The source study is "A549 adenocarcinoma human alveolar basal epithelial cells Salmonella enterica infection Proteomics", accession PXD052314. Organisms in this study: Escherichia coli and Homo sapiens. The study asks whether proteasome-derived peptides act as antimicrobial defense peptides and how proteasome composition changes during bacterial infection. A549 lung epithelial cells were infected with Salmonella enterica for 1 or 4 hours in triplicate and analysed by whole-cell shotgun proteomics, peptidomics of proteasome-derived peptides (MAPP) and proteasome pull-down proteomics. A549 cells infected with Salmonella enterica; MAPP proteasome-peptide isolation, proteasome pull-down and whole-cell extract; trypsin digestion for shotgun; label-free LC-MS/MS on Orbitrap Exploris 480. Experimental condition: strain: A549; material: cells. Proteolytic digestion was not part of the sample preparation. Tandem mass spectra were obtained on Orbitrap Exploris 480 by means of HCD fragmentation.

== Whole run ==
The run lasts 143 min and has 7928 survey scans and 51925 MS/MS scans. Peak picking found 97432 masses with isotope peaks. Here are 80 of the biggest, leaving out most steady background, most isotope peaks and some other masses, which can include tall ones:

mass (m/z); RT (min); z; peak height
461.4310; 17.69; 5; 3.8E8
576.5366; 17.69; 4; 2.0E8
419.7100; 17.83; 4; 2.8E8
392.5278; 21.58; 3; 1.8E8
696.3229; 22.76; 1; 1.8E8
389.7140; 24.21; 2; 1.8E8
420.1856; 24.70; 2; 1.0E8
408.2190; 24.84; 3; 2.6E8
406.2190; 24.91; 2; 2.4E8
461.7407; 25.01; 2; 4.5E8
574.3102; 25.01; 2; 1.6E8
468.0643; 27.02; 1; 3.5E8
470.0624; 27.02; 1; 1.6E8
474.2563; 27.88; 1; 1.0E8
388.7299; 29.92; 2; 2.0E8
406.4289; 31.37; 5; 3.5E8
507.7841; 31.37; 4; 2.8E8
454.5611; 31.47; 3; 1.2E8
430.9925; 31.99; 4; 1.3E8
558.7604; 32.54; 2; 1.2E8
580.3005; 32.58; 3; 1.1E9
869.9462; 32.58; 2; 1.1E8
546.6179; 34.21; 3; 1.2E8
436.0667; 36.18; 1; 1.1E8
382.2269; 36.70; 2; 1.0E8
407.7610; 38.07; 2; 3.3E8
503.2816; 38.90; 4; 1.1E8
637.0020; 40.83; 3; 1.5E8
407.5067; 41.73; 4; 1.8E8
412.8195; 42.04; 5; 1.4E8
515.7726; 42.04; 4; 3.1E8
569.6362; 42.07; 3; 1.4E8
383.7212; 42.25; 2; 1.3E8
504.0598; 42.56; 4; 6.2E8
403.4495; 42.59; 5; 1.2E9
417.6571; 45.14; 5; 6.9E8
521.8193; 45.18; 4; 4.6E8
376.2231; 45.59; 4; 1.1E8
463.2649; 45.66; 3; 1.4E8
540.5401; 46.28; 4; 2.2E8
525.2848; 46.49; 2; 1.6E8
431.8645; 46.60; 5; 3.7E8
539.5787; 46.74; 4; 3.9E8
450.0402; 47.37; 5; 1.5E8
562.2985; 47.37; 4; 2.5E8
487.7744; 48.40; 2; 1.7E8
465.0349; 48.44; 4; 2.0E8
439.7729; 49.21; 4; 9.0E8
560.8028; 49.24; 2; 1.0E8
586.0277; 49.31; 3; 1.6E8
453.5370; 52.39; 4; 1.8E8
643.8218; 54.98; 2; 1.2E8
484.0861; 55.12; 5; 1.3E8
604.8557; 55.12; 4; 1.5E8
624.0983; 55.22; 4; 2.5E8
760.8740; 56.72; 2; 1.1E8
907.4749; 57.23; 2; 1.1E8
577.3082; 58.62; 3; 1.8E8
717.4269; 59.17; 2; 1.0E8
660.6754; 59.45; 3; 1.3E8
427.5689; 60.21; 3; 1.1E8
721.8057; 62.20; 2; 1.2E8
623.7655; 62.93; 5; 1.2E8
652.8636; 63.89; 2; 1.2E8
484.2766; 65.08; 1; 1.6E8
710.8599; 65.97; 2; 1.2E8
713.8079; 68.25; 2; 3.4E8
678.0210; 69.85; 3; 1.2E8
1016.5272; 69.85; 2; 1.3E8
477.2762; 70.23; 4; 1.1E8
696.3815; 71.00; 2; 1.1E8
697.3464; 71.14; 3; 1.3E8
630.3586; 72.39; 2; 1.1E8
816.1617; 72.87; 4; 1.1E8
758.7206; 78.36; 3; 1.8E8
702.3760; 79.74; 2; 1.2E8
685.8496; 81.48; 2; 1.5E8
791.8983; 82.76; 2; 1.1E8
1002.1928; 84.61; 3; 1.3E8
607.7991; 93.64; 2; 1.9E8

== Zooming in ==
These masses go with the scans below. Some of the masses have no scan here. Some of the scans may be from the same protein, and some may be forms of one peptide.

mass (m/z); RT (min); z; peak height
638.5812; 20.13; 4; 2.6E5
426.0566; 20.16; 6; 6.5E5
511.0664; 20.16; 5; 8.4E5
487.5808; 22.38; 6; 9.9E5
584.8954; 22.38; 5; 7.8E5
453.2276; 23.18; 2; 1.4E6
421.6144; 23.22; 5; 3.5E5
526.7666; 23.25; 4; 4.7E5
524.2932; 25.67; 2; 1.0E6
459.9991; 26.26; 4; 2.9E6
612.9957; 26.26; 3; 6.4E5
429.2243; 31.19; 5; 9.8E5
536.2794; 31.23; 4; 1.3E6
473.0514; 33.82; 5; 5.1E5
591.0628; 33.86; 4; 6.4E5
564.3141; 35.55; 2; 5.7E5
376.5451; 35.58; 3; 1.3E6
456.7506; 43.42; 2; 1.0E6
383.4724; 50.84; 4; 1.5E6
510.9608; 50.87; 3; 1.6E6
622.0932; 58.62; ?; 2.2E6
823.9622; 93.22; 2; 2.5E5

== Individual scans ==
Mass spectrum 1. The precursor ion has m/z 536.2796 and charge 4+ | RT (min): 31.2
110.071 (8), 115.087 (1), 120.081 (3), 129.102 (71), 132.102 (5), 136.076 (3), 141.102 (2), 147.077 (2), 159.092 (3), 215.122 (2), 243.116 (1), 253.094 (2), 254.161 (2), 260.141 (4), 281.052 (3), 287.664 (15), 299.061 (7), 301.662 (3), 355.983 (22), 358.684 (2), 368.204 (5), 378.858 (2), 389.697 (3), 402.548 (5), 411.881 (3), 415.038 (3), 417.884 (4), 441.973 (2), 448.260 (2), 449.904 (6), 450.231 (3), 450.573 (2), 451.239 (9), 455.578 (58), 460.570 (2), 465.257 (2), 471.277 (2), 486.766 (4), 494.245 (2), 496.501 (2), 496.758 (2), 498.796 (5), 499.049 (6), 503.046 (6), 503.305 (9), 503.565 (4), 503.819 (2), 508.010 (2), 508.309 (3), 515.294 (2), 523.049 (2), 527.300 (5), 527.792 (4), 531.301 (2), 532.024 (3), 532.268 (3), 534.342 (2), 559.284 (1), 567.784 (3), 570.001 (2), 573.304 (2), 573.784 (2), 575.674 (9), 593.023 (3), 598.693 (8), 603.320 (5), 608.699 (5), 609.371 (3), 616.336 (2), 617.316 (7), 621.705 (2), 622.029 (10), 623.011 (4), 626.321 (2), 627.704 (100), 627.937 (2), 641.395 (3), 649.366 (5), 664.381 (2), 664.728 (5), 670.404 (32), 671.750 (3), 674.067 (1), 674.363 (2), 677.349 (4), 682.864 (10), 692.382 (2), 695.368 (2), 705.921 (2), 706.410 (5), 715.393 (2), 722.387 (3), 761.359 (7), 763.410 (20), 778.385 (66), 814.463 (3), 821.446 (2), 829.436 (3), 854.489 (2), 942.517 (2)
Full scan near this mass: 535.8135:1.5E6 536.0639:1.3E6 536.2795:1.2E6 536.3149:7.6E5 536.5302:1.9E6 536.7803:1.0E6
Assignments: 132.102 y1 +L | 534.342 y4 +RFV | 649.366 y5 +D | 763.410 y6 +N | 682.864 y11++ | 455.578 y11+++ | 778.385 b6 | 389.697 b6++ | 460.570 b11+++ | 761.359 b6-NH3 | 532.024 precursor-NH3++++ | 368.204 internal PRN | 465.257 internal PRNP | 110.071 immonium H | 120.081 immonium F | 136.076 immonium Y
Putative peptide: RYKSQDPRNPHNDRFVL
Confidence in the match: 0.90
Runners-up: none close
Source protein: Transketolase (TKT, P29401)

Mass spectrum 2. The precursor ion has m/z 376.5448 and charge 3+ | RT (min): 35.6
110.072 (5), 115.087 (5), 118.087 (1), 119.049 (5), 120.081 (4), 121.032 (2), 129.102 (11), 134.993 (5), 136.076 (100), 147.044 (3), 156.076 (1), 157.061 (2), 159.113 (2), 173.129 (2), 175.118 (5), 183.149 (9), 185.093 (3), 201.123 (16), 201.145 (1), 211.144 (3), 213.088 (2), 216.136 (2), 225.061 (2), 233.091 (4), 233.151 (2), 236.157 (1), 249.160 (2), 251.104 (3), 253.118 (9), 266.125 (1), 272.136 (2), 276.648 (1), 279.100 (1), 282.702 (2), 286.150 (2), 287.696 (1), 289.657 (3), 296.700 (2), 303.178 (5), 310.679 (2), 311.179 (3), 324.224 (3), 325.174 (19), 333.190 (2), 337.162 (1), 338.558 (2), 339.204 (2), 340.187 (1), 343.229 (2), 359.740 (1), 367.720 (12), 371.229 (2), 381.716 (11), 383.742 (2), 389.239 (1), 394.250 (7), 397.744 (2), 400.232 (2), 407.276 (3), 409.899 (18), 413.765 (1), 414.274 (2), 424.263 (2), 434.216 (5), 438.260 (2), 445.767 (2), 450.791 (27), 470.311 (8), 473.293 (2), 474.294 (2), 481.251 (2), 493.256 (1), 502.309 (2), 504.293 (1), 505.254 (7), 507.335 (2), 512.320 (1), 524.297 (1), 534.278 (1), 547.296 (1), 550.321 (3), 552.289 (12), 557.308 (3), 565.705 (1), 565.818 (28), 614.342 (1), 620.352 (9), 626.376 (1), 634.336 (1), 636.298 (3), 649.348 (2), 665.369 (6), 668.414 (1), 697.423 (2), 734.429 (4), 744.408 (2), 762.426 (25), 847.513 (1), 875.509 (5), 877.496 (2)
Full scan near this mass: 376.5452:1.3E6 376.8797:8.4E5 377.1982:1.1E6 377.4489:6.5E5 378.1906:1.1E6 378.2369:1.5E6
Assignments: 253.118 y2 +YA | 216.136 b2 +SK | 481.251 b5 +GHA | 552.289 b6 +A | 276.648 b6++ | 325.174 b7++ +P | 762.426 b8 +I | 381.716 b8++ | 875.509 b9 +L | 438.260 b9++ | 534.278 b6-H2O | 744.408 b8-H2O | 524.297 a6 | 734.429 a8 | 847.513 a9 | 266.125 internal GHA | 337.162 internal GHAA | 110.072 immonium H | 136.076 immonium Y
Putative peptide: SKGHAAPILYA
Confidence in the match: 0.98
Runners-up: none close
Source protein: Transketolase (TKT, P29401)

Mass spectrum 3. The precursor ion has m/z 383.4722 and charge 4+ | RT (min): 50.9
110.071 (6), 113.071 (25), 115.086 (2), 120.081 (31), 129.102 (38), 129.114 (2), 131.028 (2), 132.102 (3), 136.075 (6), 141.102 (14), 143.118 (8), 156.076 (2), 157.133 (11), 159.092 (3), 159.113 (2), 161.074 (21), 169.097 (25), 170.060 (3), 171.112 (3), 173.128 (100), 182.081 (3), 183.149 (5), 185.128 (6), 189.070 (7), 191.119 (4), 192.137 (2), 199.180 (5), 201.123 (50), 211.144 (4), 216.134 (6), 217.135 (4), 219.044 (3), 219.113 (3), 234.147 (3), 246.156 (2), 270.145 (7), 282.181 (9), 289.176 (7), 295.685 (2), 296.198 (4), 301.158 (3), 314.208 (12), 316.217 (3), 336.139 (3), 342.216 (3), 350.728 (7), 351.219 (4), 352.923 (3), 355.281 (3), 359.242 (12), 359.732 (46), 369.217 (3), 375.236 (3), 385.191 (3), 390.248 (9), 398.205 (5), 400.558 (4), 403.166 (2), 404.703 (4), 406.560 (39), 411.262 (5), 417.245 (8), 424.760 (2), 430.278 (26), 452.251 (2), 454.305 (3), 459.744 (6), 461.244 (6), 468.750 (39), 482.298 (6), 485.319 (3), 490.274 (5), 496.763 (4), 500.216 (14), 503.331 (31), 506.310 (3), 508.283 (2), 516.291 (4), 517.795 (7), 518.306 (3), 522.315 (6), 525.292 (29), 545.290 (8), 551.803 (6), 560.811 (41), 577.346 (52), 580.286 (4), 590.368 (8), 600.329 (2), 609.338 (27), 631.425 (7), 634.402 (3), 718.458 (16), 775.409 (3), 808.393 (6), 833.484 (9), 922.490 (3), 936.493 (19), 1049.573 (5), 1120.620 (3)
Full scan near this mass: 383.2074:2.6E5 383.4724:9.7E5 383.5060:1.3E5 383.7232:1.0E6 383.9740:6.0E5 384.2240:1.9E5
Assignments: 234.147 y2 +SK | 390.248 y3 +R | 503.331 y4 +I | 631.425 y5 +K | 316.217 y5++ | 211.144 y5+++ | 718.458 y6 +S | 359.732 y6++ | 833.484 y7 +D | 417.245 y7++ | 936.493 y8 +C | 468.750 y8++ | 1049.573 y9 +L | 525.292 y9++ | 1120.620 y10 +A | 560.811 y10++ | 609.338 y11++ +P | 406.560 y11+++ | 201.123 b2 +SL | 314.208 b3 +L | 411.262 b4 +P | 482.298 b5 +A | 129.102 y1-H2O | 216.134 y2-H2O | 485.319 y4-H2O | 350.728 y6-H2O++ | 351.219 y6-NH3++ | 459.744 y8-H2O++ | 516.291 y9-H2O++ | 551.803 y10-H2O++ | 600.329 y11-H2O++ | 296.198 b3-H2O | 173.128 a2 | 454.305 a5 | 141.102 internal PA-CO | 157.133 internal AL-CO | 169.097 internal PA | 185.128 internal AL | 219.044 internal CD | 282.181 internal LPA | 385.191 internal PALC | 403.166 internal ALCD | 500.216 internal PALCD | 129.114 immonium R
Putative peptide: SLLPALCDSKIRSK
Confidence in the match: 0.99
Runners-up: none close
Source protein: DNA repair nuclease/redox regulator APEX1 (APEX1, P27695)

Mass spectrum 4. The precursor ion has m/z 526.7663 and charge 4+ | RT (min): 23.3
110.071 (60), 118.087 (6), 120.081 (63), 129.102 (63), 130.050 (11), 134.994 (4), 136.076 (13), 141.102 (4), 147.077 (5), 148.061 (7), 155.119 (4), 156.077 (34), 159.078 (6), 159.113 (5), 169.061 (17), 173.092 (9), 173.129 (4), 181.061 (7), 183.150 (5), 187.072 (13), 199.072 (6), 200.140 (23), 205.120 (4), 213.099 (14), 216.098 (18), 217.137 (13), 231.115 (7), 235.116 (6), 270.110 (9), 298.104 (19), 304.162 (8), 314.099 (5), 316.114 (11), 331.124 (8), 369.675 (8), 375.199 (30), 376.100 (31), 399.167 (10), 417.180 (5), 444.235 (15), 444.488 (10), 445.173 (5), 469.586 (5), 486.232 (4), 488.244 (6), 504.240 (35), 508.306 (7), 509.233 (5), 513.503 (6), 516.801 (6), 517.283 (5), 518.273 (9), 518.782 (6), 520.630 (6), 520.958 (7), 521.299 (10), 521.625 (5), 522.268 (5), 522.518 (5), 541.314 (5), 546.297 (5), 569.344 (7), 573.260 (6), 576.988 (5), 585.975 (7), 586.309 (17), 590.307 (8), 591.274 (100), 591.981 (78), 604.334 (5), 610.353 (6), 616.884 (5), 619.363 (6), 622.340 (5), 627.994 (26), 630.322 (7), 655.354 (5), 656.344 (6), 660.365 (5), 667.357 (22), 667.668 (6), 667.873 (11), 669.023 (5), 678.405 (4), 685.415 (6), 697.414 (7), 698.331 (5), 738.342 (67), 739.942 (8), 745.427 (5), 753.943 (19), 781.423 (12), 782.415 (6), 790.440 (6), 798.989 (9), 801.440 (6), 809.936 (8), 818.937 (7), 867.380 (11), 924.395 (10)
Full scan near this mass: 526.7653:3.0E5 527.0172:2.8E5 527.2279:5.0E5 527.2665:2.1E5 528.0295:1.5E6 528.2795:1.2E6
Assignments: 156.077 y1 +H | 213.099 y2 +G | 541.314 y5 +LSK | 655.354 y11++ | 469.586 y12+++ +P | 591.981 y15+++ +PRN | 444.235 y15++++ | 630.322 y16+++ +D | 216.098 b2 +SQ | 331.124 b3 +D | 698.331 b6 +PRN | 199.072 b2-NH3 | 314.099 b3-NH3 | 522.268 precursor-H2O++++ | 522.518 precursor-NH3++++ | 518.273 internal DRFV | 110.071 immonium H | 120.081 immonium F | 444.488 y15++++ isotope
Putative peptide: SQDPRNPHNDRFVLSKGH
Confidence in the match: 0.90
Runners-up: none close
Source protein: Transketolase (TKT, P29401)
Further peaks fit a co-eluting peptide: EGEFSEARE, 2+, precursor 527.23. Ions: 148.061 y1 | 187.072 b2 | 304.162 y2 | 316.114 b3 | 375.199 y3 | 504.240 y4 | 591.274 y5 | 738.342 y6

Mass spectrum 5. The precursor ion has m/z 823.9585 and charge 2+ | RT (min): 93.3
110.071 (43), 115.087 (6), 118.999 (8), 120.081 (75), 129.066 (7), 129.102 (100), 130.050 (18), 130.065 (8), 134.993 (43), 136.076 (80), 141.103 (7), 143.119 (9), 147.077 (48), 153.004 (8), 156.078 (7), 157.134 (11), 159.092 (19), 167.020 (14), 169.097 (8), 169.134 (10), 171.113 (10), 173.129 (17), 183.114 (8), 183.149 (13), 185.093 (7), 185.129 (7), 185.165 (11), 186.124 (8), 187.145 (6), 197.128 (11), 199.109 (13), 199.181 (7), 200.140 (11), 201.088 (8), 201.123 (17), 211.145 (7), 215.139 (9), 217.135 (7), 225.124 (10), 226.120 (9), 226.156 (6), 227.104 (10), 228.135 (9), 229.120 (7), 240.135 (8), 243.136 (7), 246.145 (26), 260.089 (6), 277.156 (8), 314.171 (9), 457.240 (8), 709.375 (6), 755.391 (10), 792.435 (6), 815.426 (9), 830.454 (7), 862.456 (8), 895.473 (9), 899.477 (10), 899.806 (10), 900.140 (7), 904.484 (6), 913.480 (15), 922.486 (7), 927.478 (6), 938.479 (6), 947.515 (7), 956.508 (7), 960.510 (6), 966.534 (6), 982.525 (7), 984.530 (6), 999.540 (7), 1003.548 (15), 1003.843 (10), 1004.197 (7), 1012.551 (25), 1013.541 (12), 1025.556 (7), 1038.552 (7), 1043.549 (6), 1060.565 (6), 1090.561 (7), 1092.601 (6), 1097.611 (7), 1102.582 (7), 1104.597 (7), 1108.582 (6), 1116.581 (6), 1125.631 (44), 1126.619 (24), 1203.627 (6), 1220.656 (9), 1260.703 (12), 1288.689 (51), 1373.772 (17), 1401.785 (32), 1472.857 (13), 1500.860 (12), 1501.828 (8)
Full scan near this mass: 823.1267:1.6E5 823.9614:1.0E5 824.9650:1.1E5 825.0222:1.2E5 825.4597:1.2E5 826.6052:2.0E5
Assignments: 147.077 y1 +Q | 246.145 y2 +V | 1092.601 y9 | 1220.656 y10 +Q | 201.088 b2 +(ac)-AS | 314.171 b3 +L | 913.480 b8 | 457.240 b8++ | 1012.551 b9 +V | 1125.631 b10 +L | 1288.689 b11 +Y | 1401.785 b12 +L | 1500.860 b13 +V | 129.066 y1-H2O | 130.050 y1-NH3 | 228.135 y2-H2O | 229.120 y2-NH3 | 1203.627 y10-NH3 | 895.473 b8-H2O | 1108.582 b10-NH3 | 1260.703 a11 | 1472.857 a13 | 136.076 immonium Y
Putative peptide: (ac)-ASLLQSDRVLYLVQ
Confidence in the match: 0.99
Runners-up: none close
Source protein: Dynactin subunit 4 (DCTN4, Q9UJW0)

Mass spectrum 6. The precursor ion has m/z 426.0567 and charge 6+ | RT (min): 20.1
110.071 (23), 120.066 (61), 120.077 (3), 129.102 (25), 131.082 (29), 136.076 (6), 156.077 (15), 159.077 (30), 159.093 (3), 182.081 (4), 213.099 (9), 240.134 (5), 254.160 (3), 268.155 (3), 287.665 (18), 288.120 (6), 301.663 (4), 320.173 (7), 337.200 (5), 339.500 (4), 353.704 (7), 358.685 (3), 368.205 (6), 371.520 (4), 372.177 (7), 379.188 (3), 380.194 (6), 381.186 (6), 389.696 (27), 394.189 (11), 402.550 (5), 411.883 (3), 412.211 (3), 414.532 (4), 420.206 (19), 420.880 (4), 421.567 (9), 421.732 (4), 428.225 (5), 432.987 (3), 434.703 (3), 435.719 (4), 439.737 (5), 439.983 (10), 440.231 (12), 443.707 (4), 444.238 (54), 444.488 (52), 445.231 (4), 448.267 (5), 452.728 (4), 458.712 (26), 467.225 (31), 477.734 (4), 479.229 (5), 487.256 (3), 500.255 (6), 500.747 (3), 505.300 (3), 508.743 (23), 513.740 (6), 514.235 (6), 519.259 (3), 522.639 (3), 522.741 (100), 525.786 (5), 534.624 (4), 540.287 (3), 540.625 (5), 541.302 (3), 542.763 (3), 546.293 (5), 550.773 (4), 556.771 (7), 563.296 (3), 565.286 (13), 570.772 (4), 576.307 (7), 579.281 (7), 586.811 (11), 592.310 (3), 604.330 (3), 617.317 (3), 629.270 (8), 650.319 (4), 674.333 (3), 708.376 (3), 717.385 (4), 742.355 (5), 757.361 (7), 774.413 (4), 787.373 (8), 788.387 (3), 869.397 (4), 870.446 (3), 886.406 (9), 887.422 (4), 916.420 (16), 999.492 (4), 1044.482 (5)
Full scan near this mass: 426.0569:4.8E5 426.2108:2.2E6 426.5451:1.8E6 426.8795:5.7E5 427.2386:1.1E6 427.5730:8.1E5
Against scan 4, this peptide measures about 447.26 Da heavier. Recurring here: scan 4's y1, y2 and y5.
Assignments: 156.077 y1 +H | 213.099 y2 +G | 428.225 y4 +SK | 541.302 y5 +L | 586.811 y10++ | 320.173 b2 +RY | 448.267 b3 +K | 268.155 b4++ +S | 389.696 b6++ +QD | 381.186 b6-NH3++ | 110.071 immonium H | 136.076 immonium Y
Putative peptide: RYKSQDPRNPHNDRFVLSKGH
Confidence in the match: 0.90
Runners-up: none close
Source protein: Transketolase (TKT, P29401)

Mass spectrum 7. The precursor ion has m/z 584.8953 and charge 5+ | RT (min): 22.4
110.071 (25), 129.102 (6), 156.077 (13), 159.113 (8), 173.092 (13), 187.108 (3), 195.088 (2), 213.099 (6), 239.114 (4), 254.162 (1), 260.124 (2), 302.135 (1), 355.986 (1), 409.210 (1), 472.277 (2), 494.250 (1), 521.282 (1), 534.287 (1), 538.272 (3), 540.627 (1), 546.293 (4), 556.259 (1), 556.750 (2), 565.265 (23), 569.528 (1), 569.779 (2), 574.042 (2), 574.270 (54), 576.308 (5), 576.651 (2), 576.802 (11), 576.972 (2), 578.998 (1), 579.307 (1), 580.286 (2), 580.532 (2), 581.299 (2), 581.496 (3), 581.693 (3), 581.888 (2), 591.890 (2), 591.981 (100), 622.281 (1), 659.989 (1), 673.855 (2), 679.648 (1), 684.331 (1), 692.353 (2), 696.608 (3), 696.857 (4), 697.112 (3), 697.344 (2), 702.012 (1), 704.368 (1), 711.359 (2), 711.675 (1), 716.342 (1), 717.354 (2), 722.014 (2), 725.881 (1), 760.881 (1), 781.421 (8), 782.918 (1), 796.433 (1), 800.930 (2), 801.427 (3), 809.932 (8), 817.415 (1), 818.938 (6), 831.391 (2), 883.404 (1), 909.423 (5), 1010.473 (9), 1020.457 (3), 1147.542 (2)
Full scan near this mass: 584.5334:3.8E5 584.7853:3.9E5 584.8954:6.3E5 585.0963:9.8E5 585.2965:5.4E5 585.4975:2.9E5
Relative to scan 6, the neutral mass is about 369.14 Da heavier. The peaks in common include scan 6's y1 and y2. Shifted by that mass, divided by the ion's charge: scan 6's b3 to 817.415 (b6 here), b6++ to 574.270 (b9++ here).
Assignments: 156.077 y1 +H | 213.099 y2 +G | 472.277 y8++ | 591.981 y15+++ | 239.114 b2 +HT | 817.415 b6 | 409.210 b6++ | 1147.542 b9 +SQD | 574.270 b9++ | 195.088 y2-H2O | 521.282 y9-NH3++ | 565.265 b9-H2O++ | 581.299 precursor-H2O^5 | 581.496 precursor-NH3^5 | 254.162 internal PR | 579.307 internal MRYK | 110.071 immonium H | 581.693 precursor-NH3^5 isotope
Putative peptide: HTMRYKSQDPRNPHNDRFVLSKGH
Confidence in the match: 0.90
Runners-up: none close
Source protein: Transketolase (TKT, P29401)

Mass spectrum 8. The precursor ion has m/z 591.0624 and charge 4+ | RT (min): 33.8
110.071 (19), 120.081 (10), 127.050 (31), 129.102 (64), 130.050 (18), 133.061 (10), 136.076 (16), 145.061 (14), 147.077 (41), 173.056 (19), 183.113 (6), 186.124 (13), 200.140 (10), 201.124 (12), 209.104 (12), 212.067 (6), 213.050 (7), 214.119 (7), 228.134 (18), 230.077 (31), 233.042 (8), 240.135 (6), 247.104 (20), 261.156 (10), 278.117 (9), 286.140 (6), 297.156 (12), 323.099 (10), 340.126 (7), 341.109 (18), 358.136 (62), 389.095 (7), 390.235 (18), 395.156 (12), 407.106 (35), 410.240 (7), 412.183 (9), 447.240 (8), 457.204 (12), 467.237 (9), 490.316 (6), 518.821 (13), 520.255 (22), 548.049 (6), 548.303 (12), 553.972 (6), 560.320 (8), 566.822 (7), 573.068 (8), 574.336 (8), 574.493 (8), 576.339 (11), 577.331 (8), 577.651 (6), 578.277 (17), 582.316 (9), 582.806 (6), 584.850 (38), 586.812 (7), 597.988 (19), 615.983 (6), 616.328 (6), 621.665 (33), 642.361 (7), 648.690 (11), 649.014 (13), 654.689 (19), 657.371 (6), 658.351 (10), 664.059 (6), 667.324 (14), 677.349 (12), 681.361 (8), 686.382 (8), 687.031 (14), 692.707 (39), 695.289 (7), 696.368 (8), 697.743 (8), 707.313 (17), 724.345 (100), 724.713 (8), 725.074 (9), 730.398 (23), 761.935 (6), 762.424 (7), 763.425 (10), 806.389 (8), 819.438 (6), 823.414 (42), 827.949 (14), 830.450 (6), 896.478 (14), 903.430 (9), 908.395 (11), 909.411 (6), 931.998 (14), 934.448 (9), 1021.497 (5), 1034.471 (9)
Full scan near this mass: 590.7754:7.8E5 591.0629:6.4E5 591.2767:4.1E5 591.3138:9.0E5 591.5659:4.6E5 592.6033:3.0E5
Assignments: 133.061 y1 +N | 261.156 y2 +K | 560.320 y5 +GNK | 584.850 y10++ | 390.235 y10+++ | 642.361 y11++ +D | 763.425 y13++ +EI | 827.949 y14++ +E | 896.478 y15++ +H | 597.988 y15+++ | 931.998 y16++ +A | 621.665 y16+++ | 654.689 y17+++ +V | 692.707 y18+++ +N | 730.398 y19+++ +L | 548.049 y19++++ | 173.056 b2 +GD | 286.140 b3 +L | 576.339 y10-NH3++ | 819.438 y14-NH3++ | 145.061 a2 | 586.812 precursor-NH3++++ | 110.071 immonium H | 548.303 y19++++ isotope
Putative peptide: GDLNVAHEEIDLRNPKGNKKN
Confidence in the match: 0.99
Runners-up: none close
Source protein: DNA repair nuclease/redox regulator APEX1 (APEX1, P27695)
Further peaks fit a co-eluting peptide: DNQVGFKNMQ, 2+, precursor 590.78. Ions: 147.077 y1 | 230.077 b2 | 278.117 y2 | 358.136 b3 | 457.204 b4 | 520.255 y4 | 667.324 y5 | 724.345 y6 | 823.414 y7 | 903.430 b8 | 1034.471 b9

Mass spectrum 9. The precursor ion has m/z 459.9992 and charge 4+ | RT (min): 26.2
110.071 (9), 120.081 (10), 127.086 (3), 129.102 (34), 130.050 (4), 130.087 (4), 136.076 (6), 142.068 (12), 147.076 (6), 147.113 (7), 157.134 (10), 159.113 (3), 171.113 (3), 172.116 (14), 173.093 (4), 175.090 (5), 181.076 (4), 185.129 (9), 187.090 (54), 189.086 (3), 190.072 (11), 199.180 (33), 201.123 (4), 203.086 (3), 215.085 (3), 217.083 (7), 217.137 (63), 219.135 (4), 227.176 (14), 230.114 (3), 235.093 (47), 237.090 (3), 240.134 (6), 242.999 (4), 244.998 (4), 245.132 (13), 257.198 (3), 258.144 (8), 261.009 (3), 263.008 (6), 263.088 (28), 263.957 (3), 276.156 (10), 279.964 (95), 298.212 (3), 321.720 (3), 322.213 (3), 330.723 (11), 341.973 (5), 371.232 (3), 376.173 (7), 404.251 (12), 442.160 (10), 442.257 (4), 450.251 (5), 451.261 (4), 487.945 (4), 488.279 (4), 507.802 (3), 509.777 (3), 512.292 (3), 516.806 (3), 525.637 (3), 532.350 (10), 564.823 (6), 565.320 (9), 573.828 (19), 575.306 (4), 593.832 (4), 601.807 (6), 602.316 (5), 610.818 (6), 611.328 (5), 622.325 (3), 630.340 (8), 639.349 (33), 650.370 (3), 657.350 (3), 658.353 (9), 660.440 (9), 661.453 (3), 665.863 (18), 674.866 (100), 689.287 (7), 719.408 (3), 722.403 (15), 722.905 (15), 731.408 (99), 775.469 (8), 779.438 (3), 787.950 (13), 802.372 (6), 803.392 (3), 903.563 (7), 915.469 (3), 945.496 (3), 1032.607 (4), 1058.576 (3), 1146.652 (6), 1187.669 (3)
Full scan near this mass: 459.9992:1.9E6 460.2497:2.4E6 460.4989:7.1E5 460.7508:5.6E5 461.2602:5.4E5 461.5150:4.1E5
Assignments: 147.113 y1 +K | 276.156 y2 +E | 404.251 y3 +K | 532.350 y4 +K | 660.440 y5 +K | 330.723 y5++ | 775.469 y6 +D | 903.563 y7 +K | 1032.607 y8 +E | 516.806 y8++ | 1146.652 y9 +N | 573.828 y9++ | 639.349 y10++ +M | 674.866 y11++ +A | 450.251 y11+++ | 731.408 y12++ +L | 487.945 y12+++ | 787.950 y13++ +I | 525.637 y13+++ | 263.088 b2 +MM | 376.173 b3 +I | 129.102 y1-H2O | 130.087 y1-NH3 | 258.144 y2-H2O | 321.720 y5-H2O++ | 322.213 y5-NH3++ | 507.802 y8-H2O++ | 564.823 y9-H2O++ | 565.320 y9-NH3++ | 630.340 y10-H2O++ | 665.863 y11-H2O++ | 722.403 y12-H2O++ | 779.438 y13-NH3++ | 235.093 a2 | 157.134 internal LA-CO | 175.090 internal AM-CO | 185.129 internal LA | 199.180 internal IL-CO | 203.086 internal AM | 217.137 internal MI-CO | 227.176 internal IL | 245.132 internal MI | 257.198 internal KK | 298.212 internal ILA | 488.279 y12+++ isotope | 722.905 y12-H2O++ isotope
Putative peptide: MMILAMNEKDKKKEK
Confidence in the match: 0.99
Runners-up: none close
Source protein: Bax inhibitor 1 (TMBIM6, P55061)

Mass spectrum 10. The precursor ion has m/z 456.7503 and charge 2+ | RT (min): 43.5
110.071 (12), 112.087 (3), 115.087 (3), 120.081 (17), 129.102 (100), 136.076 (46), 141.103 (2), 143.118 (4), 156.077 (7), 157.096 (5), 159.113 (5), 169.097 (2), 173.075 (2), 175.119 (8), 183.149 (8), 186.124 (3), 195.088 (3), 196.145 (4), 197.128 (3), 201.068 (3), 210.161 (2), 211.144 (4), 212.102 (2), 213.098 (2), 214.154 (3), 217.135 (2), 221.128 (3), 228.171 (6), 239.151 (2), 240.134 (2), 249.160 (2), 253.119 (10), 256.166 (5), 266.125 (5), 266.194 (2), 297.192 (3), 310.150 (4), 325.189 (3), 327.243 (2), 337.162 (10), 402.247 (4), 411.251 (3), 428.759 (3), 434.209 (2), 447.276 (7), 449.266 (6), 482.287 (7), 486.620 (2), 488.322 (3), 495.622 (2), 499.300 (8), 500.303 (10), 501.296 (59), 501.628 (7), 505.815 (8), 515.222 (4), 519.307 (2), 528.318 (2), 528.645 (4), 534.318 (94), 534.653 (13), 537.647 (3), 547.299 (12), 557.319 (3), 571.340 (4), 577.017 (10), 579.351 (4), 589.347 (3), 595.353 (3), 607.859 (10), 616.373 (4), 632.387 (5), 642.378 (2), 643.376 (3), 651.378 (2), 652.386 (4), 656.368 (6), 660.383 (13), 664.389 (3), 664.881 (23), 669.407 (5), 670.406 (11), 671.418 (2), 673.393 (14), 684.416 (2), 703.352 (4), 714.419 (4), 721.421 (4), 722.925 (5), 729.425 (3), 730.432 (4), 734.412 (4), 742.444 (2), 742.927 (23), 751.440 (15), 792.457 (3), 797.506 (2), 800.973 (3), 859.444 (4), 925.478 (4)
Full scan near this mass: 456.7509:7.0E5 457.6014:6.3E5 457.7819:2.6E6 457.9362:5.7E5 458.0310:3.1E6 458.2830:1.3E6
Relative to scan 2, the neutral mass is about 215.13 Da lighter. The peaks in common include that scan's y2. Moved by the same mass: scan 2's b5 to 266.125 (b3 here), b6 to 337.162 (b4 here), b8 to 547.299 (b6 here), b9 to 660.383 (b7 here).
Assignments: 253.119 y2 +YA | 195.088 b2 +GH | 266.125 b3 +A | 337.162 b4 +A | 547.299 b6 +PI | 660.383 b7 +L | 642.378 b7-H2O | 519.307 a6 | 632.387 a7 | 110.071 immonium H | 136.076 immonium Y
Putative peptide: GHAAPILYA
Confidence in the match: 0.80
Runners-up: another sequence or form [0.20]
Source protein: Transketolase (TKT, P29401) (or a close relative), if the peptide is right

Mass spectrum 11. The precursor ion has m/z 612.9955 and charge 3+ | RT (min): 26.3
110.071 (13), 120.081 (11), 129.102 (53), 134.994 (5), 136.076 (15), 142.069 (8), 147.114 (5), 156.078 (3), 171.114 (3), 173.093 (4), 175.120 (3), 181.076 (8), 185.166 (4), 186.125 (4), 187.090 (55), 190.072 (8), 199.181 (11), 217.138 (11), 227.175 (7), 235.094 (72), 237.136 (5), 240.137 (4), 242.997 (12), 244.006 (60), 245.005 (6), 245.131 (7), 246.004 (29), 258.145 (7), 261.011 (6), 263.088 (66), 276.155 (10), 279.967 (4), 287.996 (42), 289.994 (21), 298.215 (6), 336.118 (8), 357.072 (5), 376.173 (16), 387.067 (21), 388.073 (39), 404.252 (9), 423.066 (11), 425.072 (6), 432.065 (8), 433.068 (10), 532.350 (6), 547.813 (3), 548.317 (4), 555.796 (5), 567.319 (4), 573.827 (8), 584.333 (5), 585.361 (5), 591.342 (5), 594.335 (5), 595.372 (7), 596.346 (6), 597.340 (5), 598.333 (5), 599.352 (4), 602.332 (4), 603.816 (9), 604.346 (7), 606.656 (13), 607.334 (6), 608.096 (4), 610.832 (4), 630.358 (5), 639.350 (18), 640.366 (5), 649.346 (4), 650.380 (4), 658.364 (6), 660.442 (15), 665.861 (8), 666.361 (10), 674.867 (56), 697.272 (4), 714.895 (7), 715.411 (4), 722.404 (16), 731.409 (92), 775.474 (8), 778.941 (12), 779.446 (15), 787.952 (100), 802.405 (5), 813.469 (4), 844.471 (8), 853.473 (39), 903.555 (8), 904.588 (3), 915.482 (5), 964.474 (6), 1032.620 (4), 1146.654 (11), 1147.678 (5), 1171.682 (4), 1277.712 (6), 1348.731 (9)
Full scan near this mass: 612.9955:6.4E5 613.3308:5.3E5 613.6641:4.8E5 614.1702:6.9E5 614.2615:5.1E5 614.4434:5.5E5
Same neutral mass as scan 9, at another charge and at about the same time. Shared peaks include scan 9's y7, y8, y9, y9++, y10++, y11++, y12++ and y13++.
Assignments: 147.114 y1 +K | 276.155 y2 +E | 404.252 y3 +K | 532.350 y4 +K | 660.442 y5 +K | 775.474 y6 +D | 903.555 y7 +K | 1032.620 y8 +E | 1146.654 y9 +N | 573.827 y9++ | 639.350 y10++ +M | 1348.731 y11 +A | 674.867 y11++ | 731.409 y12++ +L | 787.952 y13++ +I | 853.473 y14++ +M | 263.088 b2 +MM | 376.173 b3 +I | 129.102 y1-H2O | 258.145 y2-H2O | 665.861 y11-H2O++ | 666.361 y11-NH3++ | 722.404 y12-H2O++ | 778.941 y13-H2O++ | 779.446 y13-NH3++ | 844.471 y14-H2O++ | 235.094 a2 | 199.181 internal IL-CO | 217.138 internal MI-CO | 227.175 internal IL | 245.131 internal MI | 298.215 internal ILA
Putative peptide: MMILAMNEKDKKKEK
Confidence in the match: 0.99
Runners-up: none close
Source protein: Bax inhibitor 1 (TMBIM6, P55061)

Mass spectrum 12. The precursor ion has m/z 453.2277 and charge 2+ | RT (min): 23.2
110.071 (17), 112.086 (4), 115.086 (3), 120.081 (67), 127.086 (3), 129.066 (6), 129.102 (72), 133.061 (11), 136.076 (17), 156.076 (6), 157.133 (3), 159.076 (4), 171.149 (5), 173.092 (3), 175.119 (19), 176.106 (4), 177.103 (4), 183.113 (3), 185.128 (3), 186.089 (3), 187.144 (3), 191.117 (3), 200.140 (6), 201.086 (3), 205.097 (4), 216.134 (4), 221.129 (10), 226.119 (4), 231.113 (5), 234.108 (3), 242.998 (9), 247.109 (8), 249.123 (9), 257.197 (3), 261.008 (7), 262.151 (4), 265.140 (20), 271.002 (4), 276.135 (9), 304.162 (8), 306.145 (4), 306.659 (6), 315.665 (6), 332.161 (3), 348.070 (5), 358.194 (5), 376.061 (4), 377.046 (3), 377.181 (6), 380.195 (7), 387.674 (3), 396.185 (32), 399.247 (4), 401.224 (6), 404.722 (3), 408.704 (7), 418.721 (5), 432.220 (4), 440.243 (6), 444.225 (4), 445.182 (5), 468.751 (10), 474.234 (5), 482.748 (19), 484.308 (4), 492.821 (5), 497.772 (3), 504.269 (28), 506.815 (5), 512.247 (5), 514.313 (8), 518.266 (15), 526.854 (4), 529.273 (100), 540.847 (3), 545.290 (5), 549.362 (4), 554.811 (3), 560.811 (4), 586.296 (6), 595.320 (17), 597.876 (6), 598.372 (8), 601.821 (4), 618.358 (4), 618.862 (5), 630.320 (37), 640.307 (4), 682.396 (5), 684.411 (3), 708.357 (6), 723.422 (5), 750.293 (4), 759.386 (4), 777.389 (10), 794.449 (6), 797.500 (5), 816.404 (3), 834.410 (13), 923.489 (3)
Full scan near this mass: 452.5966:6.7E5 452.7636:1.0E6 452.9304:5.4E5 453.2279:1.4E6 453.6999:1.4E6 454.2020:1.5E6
Assignments: 175.119 y1 +R | 304.162 y2 +E | 432.220 y3 +Q | 529.273 y4 +P | 265.140 y4++ | 630.320 y5 +T | 315.665 y5++ | 777.389 y6 +F | 834.410 y7 +G | 129.066 b2 +AG | 276.135 b3 +F | 377.181 b4 +T | 474.234 b5 +P | 512.247 y4-NH3 | 306.659 y5-H2O++ | 759.386 y6-H2O | 380.195 y6-H2O++ | 816.404 y7-H2O | 408.704 y7-H2O++ | 444.225 precursor-H2O++ | 306.145 internal GFT | 112.086 immonium R-NH3 | 120.081 immonium F
Putative peptide: AGFTPQER
Confidence in the match: 0.99
Runners-up: none close
Source protein: DNA repair nuclease/redox regulator APEX1 (APEX1, P27695)

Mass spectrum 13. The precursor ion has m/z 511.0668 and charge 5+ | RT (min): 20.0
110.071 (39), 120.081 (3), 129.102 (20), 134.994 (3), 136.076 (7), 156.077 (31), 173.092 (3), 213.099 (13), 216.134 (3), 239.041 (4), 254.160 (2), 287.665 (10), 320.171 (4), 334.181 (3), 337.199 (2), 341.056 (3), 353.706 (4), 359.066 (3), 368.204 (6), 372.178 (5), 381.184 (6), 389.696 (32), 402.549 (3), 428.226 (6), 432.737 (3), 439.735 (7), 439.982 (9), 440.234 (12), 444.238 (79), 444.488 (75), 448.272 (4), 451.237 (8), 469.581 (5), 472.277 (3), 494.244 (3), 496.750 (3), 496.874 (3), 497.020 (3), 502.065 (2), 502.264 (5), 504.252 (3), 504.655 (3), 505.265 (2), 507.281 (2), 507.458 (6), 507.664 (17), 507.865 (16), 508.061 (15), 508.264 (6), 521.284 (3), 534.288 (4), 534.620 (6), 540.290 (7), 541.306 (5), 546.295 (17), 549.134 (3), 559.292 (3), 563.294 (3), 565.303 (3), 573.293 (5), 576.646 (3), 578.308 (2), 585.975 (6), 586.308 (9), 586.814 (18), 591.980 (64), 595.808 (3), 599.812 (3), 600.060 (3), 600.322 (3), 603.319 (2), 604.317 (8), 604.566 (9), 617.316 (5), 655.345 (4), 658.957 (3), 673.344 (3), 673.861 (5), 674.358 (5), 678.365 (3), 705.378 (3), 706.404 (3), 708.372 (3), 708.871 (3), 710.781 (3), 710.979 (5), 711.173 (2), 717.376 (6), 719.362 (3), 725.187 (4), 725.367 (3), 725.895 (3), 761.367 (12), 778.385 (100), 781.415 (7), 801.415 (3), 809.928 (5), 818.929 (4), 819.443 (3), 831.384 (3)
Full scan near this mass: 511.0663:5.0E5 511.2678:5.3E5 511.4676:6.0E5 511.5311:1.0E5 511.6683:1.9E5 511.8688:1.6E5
Same neutral mass as scan 6, in a different charge state and at about the same time. Recurring here: scan 6's b2, b3, b6++, y1, y2, y4, y5 and y10++.
Assignments: 156.077 y1 +H | 213.099 y2 +G | 428.226 y4 +SK | 541.306 y5 +L | 472.277 y8++ +RFV | 586.814 y10++ +ND | 655.345 y11++ +H | 469.581 y12+++ +P | 591.980 y15+++ +PRN | 320.171 b2 +RY | 448.272 b3 +K | 778.385 b6 +SQD | 389.696 b6++ | 573.293 b9++ +PRN | 381.184 b6-NH3++ | 507.664 precursor-NH3^5 | 216.134 internal KS | 254.160 internal PR | 368.204 internal PRN | 505.265 internal RNPH | 110.071 immonium H | 120.081 immonium F | 136.076 immonium Y | 507.865 precursor-NH3^5 isotope | 508.061 precursor-NH3^5 2nd isotope | 508.264 precursor-NH3^5 3rd isotope
Putative peptide: RYKSQDPRNPHNDRFVLSKGH
Confidence in the match: 0.99
Runners-up: none close
Source protein: Transketolase (TKT, P29401)

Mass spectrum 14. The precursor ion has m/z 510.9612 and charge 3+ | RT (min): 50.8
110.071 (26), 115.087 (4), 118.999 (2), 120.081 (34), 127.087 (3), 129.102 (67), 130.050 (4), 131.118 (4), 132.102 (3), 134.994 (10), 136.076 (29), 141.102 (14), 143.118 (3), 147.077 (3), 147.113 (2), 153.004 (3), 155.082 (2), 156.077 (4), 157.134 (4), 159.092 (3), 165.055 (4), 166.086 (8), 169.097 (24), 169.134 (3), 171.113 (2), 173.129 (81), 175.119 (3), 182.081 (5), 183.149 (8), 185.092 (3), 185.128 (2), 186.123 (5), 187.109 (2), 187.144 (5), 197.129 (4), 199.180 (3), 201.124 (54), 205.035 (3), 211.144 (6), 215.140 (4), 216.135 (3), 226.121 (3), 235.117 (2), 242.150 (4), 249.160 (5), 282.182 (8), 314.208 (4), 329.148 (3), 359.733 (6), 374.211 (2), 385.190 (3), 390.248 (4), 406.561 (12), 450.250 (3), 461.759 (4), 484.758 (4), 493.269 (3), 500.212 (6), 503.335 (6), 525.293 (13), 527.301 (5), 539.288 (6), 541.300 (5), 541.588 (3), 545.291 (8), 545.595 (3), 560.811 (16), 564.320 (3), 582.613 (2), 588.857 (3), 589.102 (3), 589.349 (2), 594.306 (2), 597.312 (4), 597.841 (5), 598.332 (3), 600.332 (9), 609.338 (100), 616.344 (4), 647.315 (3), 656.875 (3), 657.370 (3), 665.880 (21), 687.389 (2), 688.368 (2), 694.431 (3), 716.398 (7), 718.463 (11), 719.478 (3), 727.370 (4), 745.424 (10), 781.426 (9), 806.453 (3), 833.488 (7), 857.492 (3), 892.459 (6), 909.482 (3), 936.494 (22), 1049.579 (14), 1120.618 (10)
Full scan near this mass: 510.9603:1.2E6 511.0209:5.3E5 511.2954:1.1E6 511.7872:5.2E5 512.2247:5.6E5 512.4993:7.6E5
The same neutral mass as scan 3, at another charge and at about the same time. The peaks in common include scan 3's y7, y8, y9, y9++, y10, y10++, y11++ and y11+++.
Assignments: 147.113 y1 +K | 390.248 y3 +RS | 503.335 y4 +I | 718.463 y6 +SK | 359.733 y6++ | 833.488 y7 +D | 936.494 y8 +C | 1049.579 y9 +L | 525.293 y9++ | 1120.618 y10 +A | 560.811 y10++ | 609.338 y11++ +P | 406.561 y11+++ | 665.880 y12++ +L | 201.124 b2 +SL | 314.208 b3 +L | 129.102 y1-H2O | 216.135 y2-H2O | 600.332 y11-H2O++ | 656.875 y12-H2O++ | 657.370 y12-NH3++ | 173.129 a2 | 141.102 internal PA-CO | 157.134 internal AL-CO | 169.097 internal PA | 183.149 internal LP-CO | 185.128 internal AL | 211.144 internal LP | 282.182 internal LPA | 385.190 internal PALC
Putative peptide: SLLPALCDSKIRSK
Confidence in the match: 0.99
Runners-up: none close
Source protein: DNA repair nuclease/redox regulator APEX1 (APEX1, P27695)

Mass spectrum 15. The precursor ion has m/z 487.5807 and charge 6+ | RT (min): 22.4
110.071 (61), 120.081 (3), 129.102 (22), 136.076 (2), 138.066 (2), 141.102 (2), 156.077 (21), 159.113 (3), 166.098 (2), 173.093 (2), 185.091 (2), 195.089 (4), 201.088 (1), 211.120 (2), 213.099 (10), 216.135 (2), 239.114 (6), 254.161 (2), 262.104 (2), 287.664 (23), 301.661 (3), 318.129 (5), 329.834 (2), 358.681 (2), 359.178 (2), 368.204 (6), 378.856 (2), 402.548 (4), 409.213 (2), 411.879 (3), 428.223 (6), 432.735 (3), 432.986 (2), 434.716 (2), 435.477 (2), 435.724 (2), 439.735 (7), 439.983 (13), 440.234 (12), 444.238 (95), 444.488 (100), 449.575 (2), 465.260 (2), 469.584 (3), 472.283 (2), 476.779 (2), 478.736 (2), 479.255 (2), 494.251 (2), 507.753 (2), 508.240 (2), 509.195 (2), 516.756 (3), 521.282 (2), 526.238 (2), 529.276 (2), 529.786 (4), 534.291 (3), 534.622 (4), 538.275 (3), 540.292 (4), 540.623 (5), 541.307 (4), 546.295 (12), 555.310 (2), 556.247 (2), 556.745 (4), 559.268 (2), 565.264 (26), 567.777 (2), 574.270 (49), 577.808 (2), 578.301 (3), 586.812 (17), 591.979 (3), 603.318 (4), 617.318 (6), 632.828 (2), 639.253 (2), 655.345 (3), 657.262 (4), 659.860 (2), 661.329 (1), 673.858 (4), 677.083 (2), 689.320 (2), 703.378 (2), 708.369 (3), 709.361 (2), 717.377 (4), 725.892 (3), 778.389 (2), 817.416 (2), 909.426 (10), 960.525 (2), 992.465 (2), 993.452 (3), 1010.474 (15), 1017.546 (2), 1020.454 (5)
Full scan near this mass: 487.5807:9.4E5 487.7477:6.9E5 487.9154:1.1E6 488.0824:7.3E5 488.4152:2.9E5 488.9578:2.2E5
Same neutral mass as scan 7, in a different charge state and at about the same time. Recurring here: that scan's b2, b6, b6++, b9++, y1, y2, y8++ and y15+++.
Assignments: 156.077 y1 +H | 213.099 y2 +G | 428.223 y4 +SK | 541.307 y5 +L | 472.283 y8++ +RFV | 529.786 y9++ +D | 586.812 y10++ +N | 655.345 y11++ +H | 469.584 y12+++ +P | 591.979 y15+++ +PRN | 239.114 b2 +HT | 689.320 b5 +MRY | 817.416 b6 +K | 409.213 b6++ | 516.756 b8++ +SQ | 574.270 b9++ +D | 138.066 y1-H2O | 195.089 y2-H2O | 521.282 y9-NH3++ | 577.808 y10-H2O++ | 578.301 y10-NH3++ | 508.240 b4-H2O | 507.753 b8-H2O++ | 565.264 b9-H2O++ | 211.120 a2 | 661.329 a5 | 368.204 internal PRN | 465.260 internal PRNP | 110.071 immonium H | 120.081 immonium F | 136.076 immonium Y
Putative peptide: HTMRYKSQDPRNPHNDRFVLSKGH
Confidence in the match: 0.99
Runners-up: none close
Source protein: Transketolase (TKT, P29401)

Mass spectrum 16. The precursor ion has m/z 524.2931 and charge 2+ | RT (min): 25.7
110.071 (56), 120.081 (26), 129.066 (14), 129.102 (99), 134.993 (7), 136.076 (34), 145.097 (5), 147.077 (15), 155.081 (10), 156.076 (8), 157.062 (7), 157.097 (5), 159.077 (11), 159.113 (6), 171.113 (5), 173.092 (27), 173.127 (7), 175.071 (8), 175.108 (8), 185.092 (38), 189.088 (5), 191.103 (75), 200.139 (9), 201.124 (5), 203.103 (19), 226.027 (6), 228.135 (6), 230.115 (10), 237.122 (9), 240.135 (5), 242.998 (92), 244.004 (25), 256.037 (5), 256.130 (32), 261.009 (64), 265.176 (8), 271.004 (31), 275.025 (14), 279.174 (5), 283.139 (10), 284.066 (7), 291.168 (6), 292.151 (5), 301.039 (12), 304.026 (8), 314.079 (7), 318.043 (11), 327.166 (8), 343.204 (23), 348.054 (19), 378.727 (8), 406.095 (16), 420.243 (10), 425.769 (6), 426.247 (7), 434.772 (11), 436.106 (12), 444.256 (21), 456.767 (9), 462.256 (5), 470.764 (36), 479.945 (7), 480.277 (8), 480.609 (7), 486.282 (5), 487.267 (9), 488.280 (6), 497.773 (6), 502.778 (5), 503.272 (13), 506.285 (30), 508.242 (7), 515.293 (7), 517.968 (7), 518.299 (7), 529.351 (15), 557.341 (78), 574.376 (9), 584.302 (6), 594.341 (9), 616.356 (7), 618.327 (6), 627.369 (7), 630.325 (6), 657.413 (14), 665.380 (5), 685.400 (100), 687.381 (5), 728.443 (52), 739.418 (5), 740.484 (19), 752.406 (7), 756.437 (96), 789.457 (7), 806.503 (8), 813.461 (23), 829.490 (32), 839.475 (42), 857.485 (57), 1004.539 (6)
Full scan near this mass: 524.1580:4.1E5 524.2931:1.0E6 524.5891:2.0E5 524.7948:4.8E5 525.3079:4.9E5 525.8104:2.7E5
Assignments: 191.103 y2 +TA | 292.151 y3 +T | 444.256 b4 | 557.341 b5 +I | 279.174 b5++ | 685.400 b6 +Q | 343.204 b6++ | 756.437 b7 +A | 857.485 b8 +T | 173.092 y2-H2O | 426.247 b4-H2O | 739.418 b7-NH3 | 839.475 b8-H2O | 420.243 b8-H2O++ | 470.764 b9-H2O++ | 728.443 a7 | 829.490 a8 | 515.293 precursor-H2O++
Putative peptide: RISSIQATTA
Confidence in the match: 0.99
Runners-up: none close
Source protein: Transketolase (TKT, P29401)

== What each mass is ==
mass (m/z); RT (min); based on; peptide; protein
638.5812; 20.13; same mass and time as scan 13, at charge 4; RYKSQDPRNPHNDRFVLSKGH; TKT
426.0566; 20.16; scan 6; RYKSQDPRNPHNDRFVLSKGH; TKT
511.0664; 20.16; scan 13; RYKSQDPRNPHNDRFVLSKGH; TKT
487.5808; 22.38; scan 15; HTMRYKSQDPRNPHNDRFVLSKGH; TKT
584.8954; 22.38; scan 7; HTMRYKSQDPRNPHNDRFVLSKGH; TKT
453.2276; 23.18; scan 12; AGFTPQER; APEX1
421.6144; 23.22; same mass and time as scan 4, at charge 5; SQDPRNPHNDRFVLSKGH; TKT
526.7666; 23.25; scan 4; SQDPRNPHNDRFVLSKGH; TKT
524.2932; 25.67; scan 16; RISSIQATTA; TKT
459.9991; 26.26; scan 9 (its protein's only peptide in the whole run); MMILAMNEKDKKKEK; TMBIM6 (rests on one peptide)
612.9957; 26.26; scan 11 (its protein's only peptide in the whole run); MMILAMNEKDKKKEK; TMBIM6 (rests on one peptide)
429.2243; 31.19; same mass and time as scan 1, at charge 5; RYKSQDPRNPHNDRFVL; TKT
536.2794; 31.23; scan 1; RYKSQDPRNPHNDRFVL; TKT
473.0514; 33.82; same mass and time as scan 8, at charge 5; GDLNVAHEEIDLRNPKGNKKN; APEX1
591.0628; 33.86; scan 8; GDLNVAHEEIDLRNPKGNKKN; APEX1
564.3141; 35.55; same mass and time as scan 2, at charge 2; SKGHAAPILYA; TKT
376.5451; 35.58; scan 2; SKGHAAPILYA; TKT
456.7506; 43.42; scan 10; GHAAPILYA (uncertain); TKT (or a close relative), if the peptide is right
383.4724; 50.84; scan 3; SLLPALCDSKIRSK; APEX1
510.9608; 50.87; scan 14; SLLPALCDSKIRSK; APEX1
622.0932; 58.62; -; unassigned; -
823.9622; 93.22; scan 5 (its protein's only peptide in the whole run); (ac)-ASLLQSDRVLYLVQ; DCTN4 (rests on one peptide)

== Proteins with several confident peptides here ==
- Scans 1, 2, 4, 6, 7, 13, 15 and 16: 6 peptides of Transketolase (TKT, P29401). These scans cover residues 23-32 and 54-84 of its 623 residues. Scan 10 may belong here too.
- Scans 3, 8, 12 and 14: 3 peptides of DNA repair nuclease/redox regulator APEX1 (APEX1, P27695). These scans cover residues 209-237 and 290-303 of its 318 residues.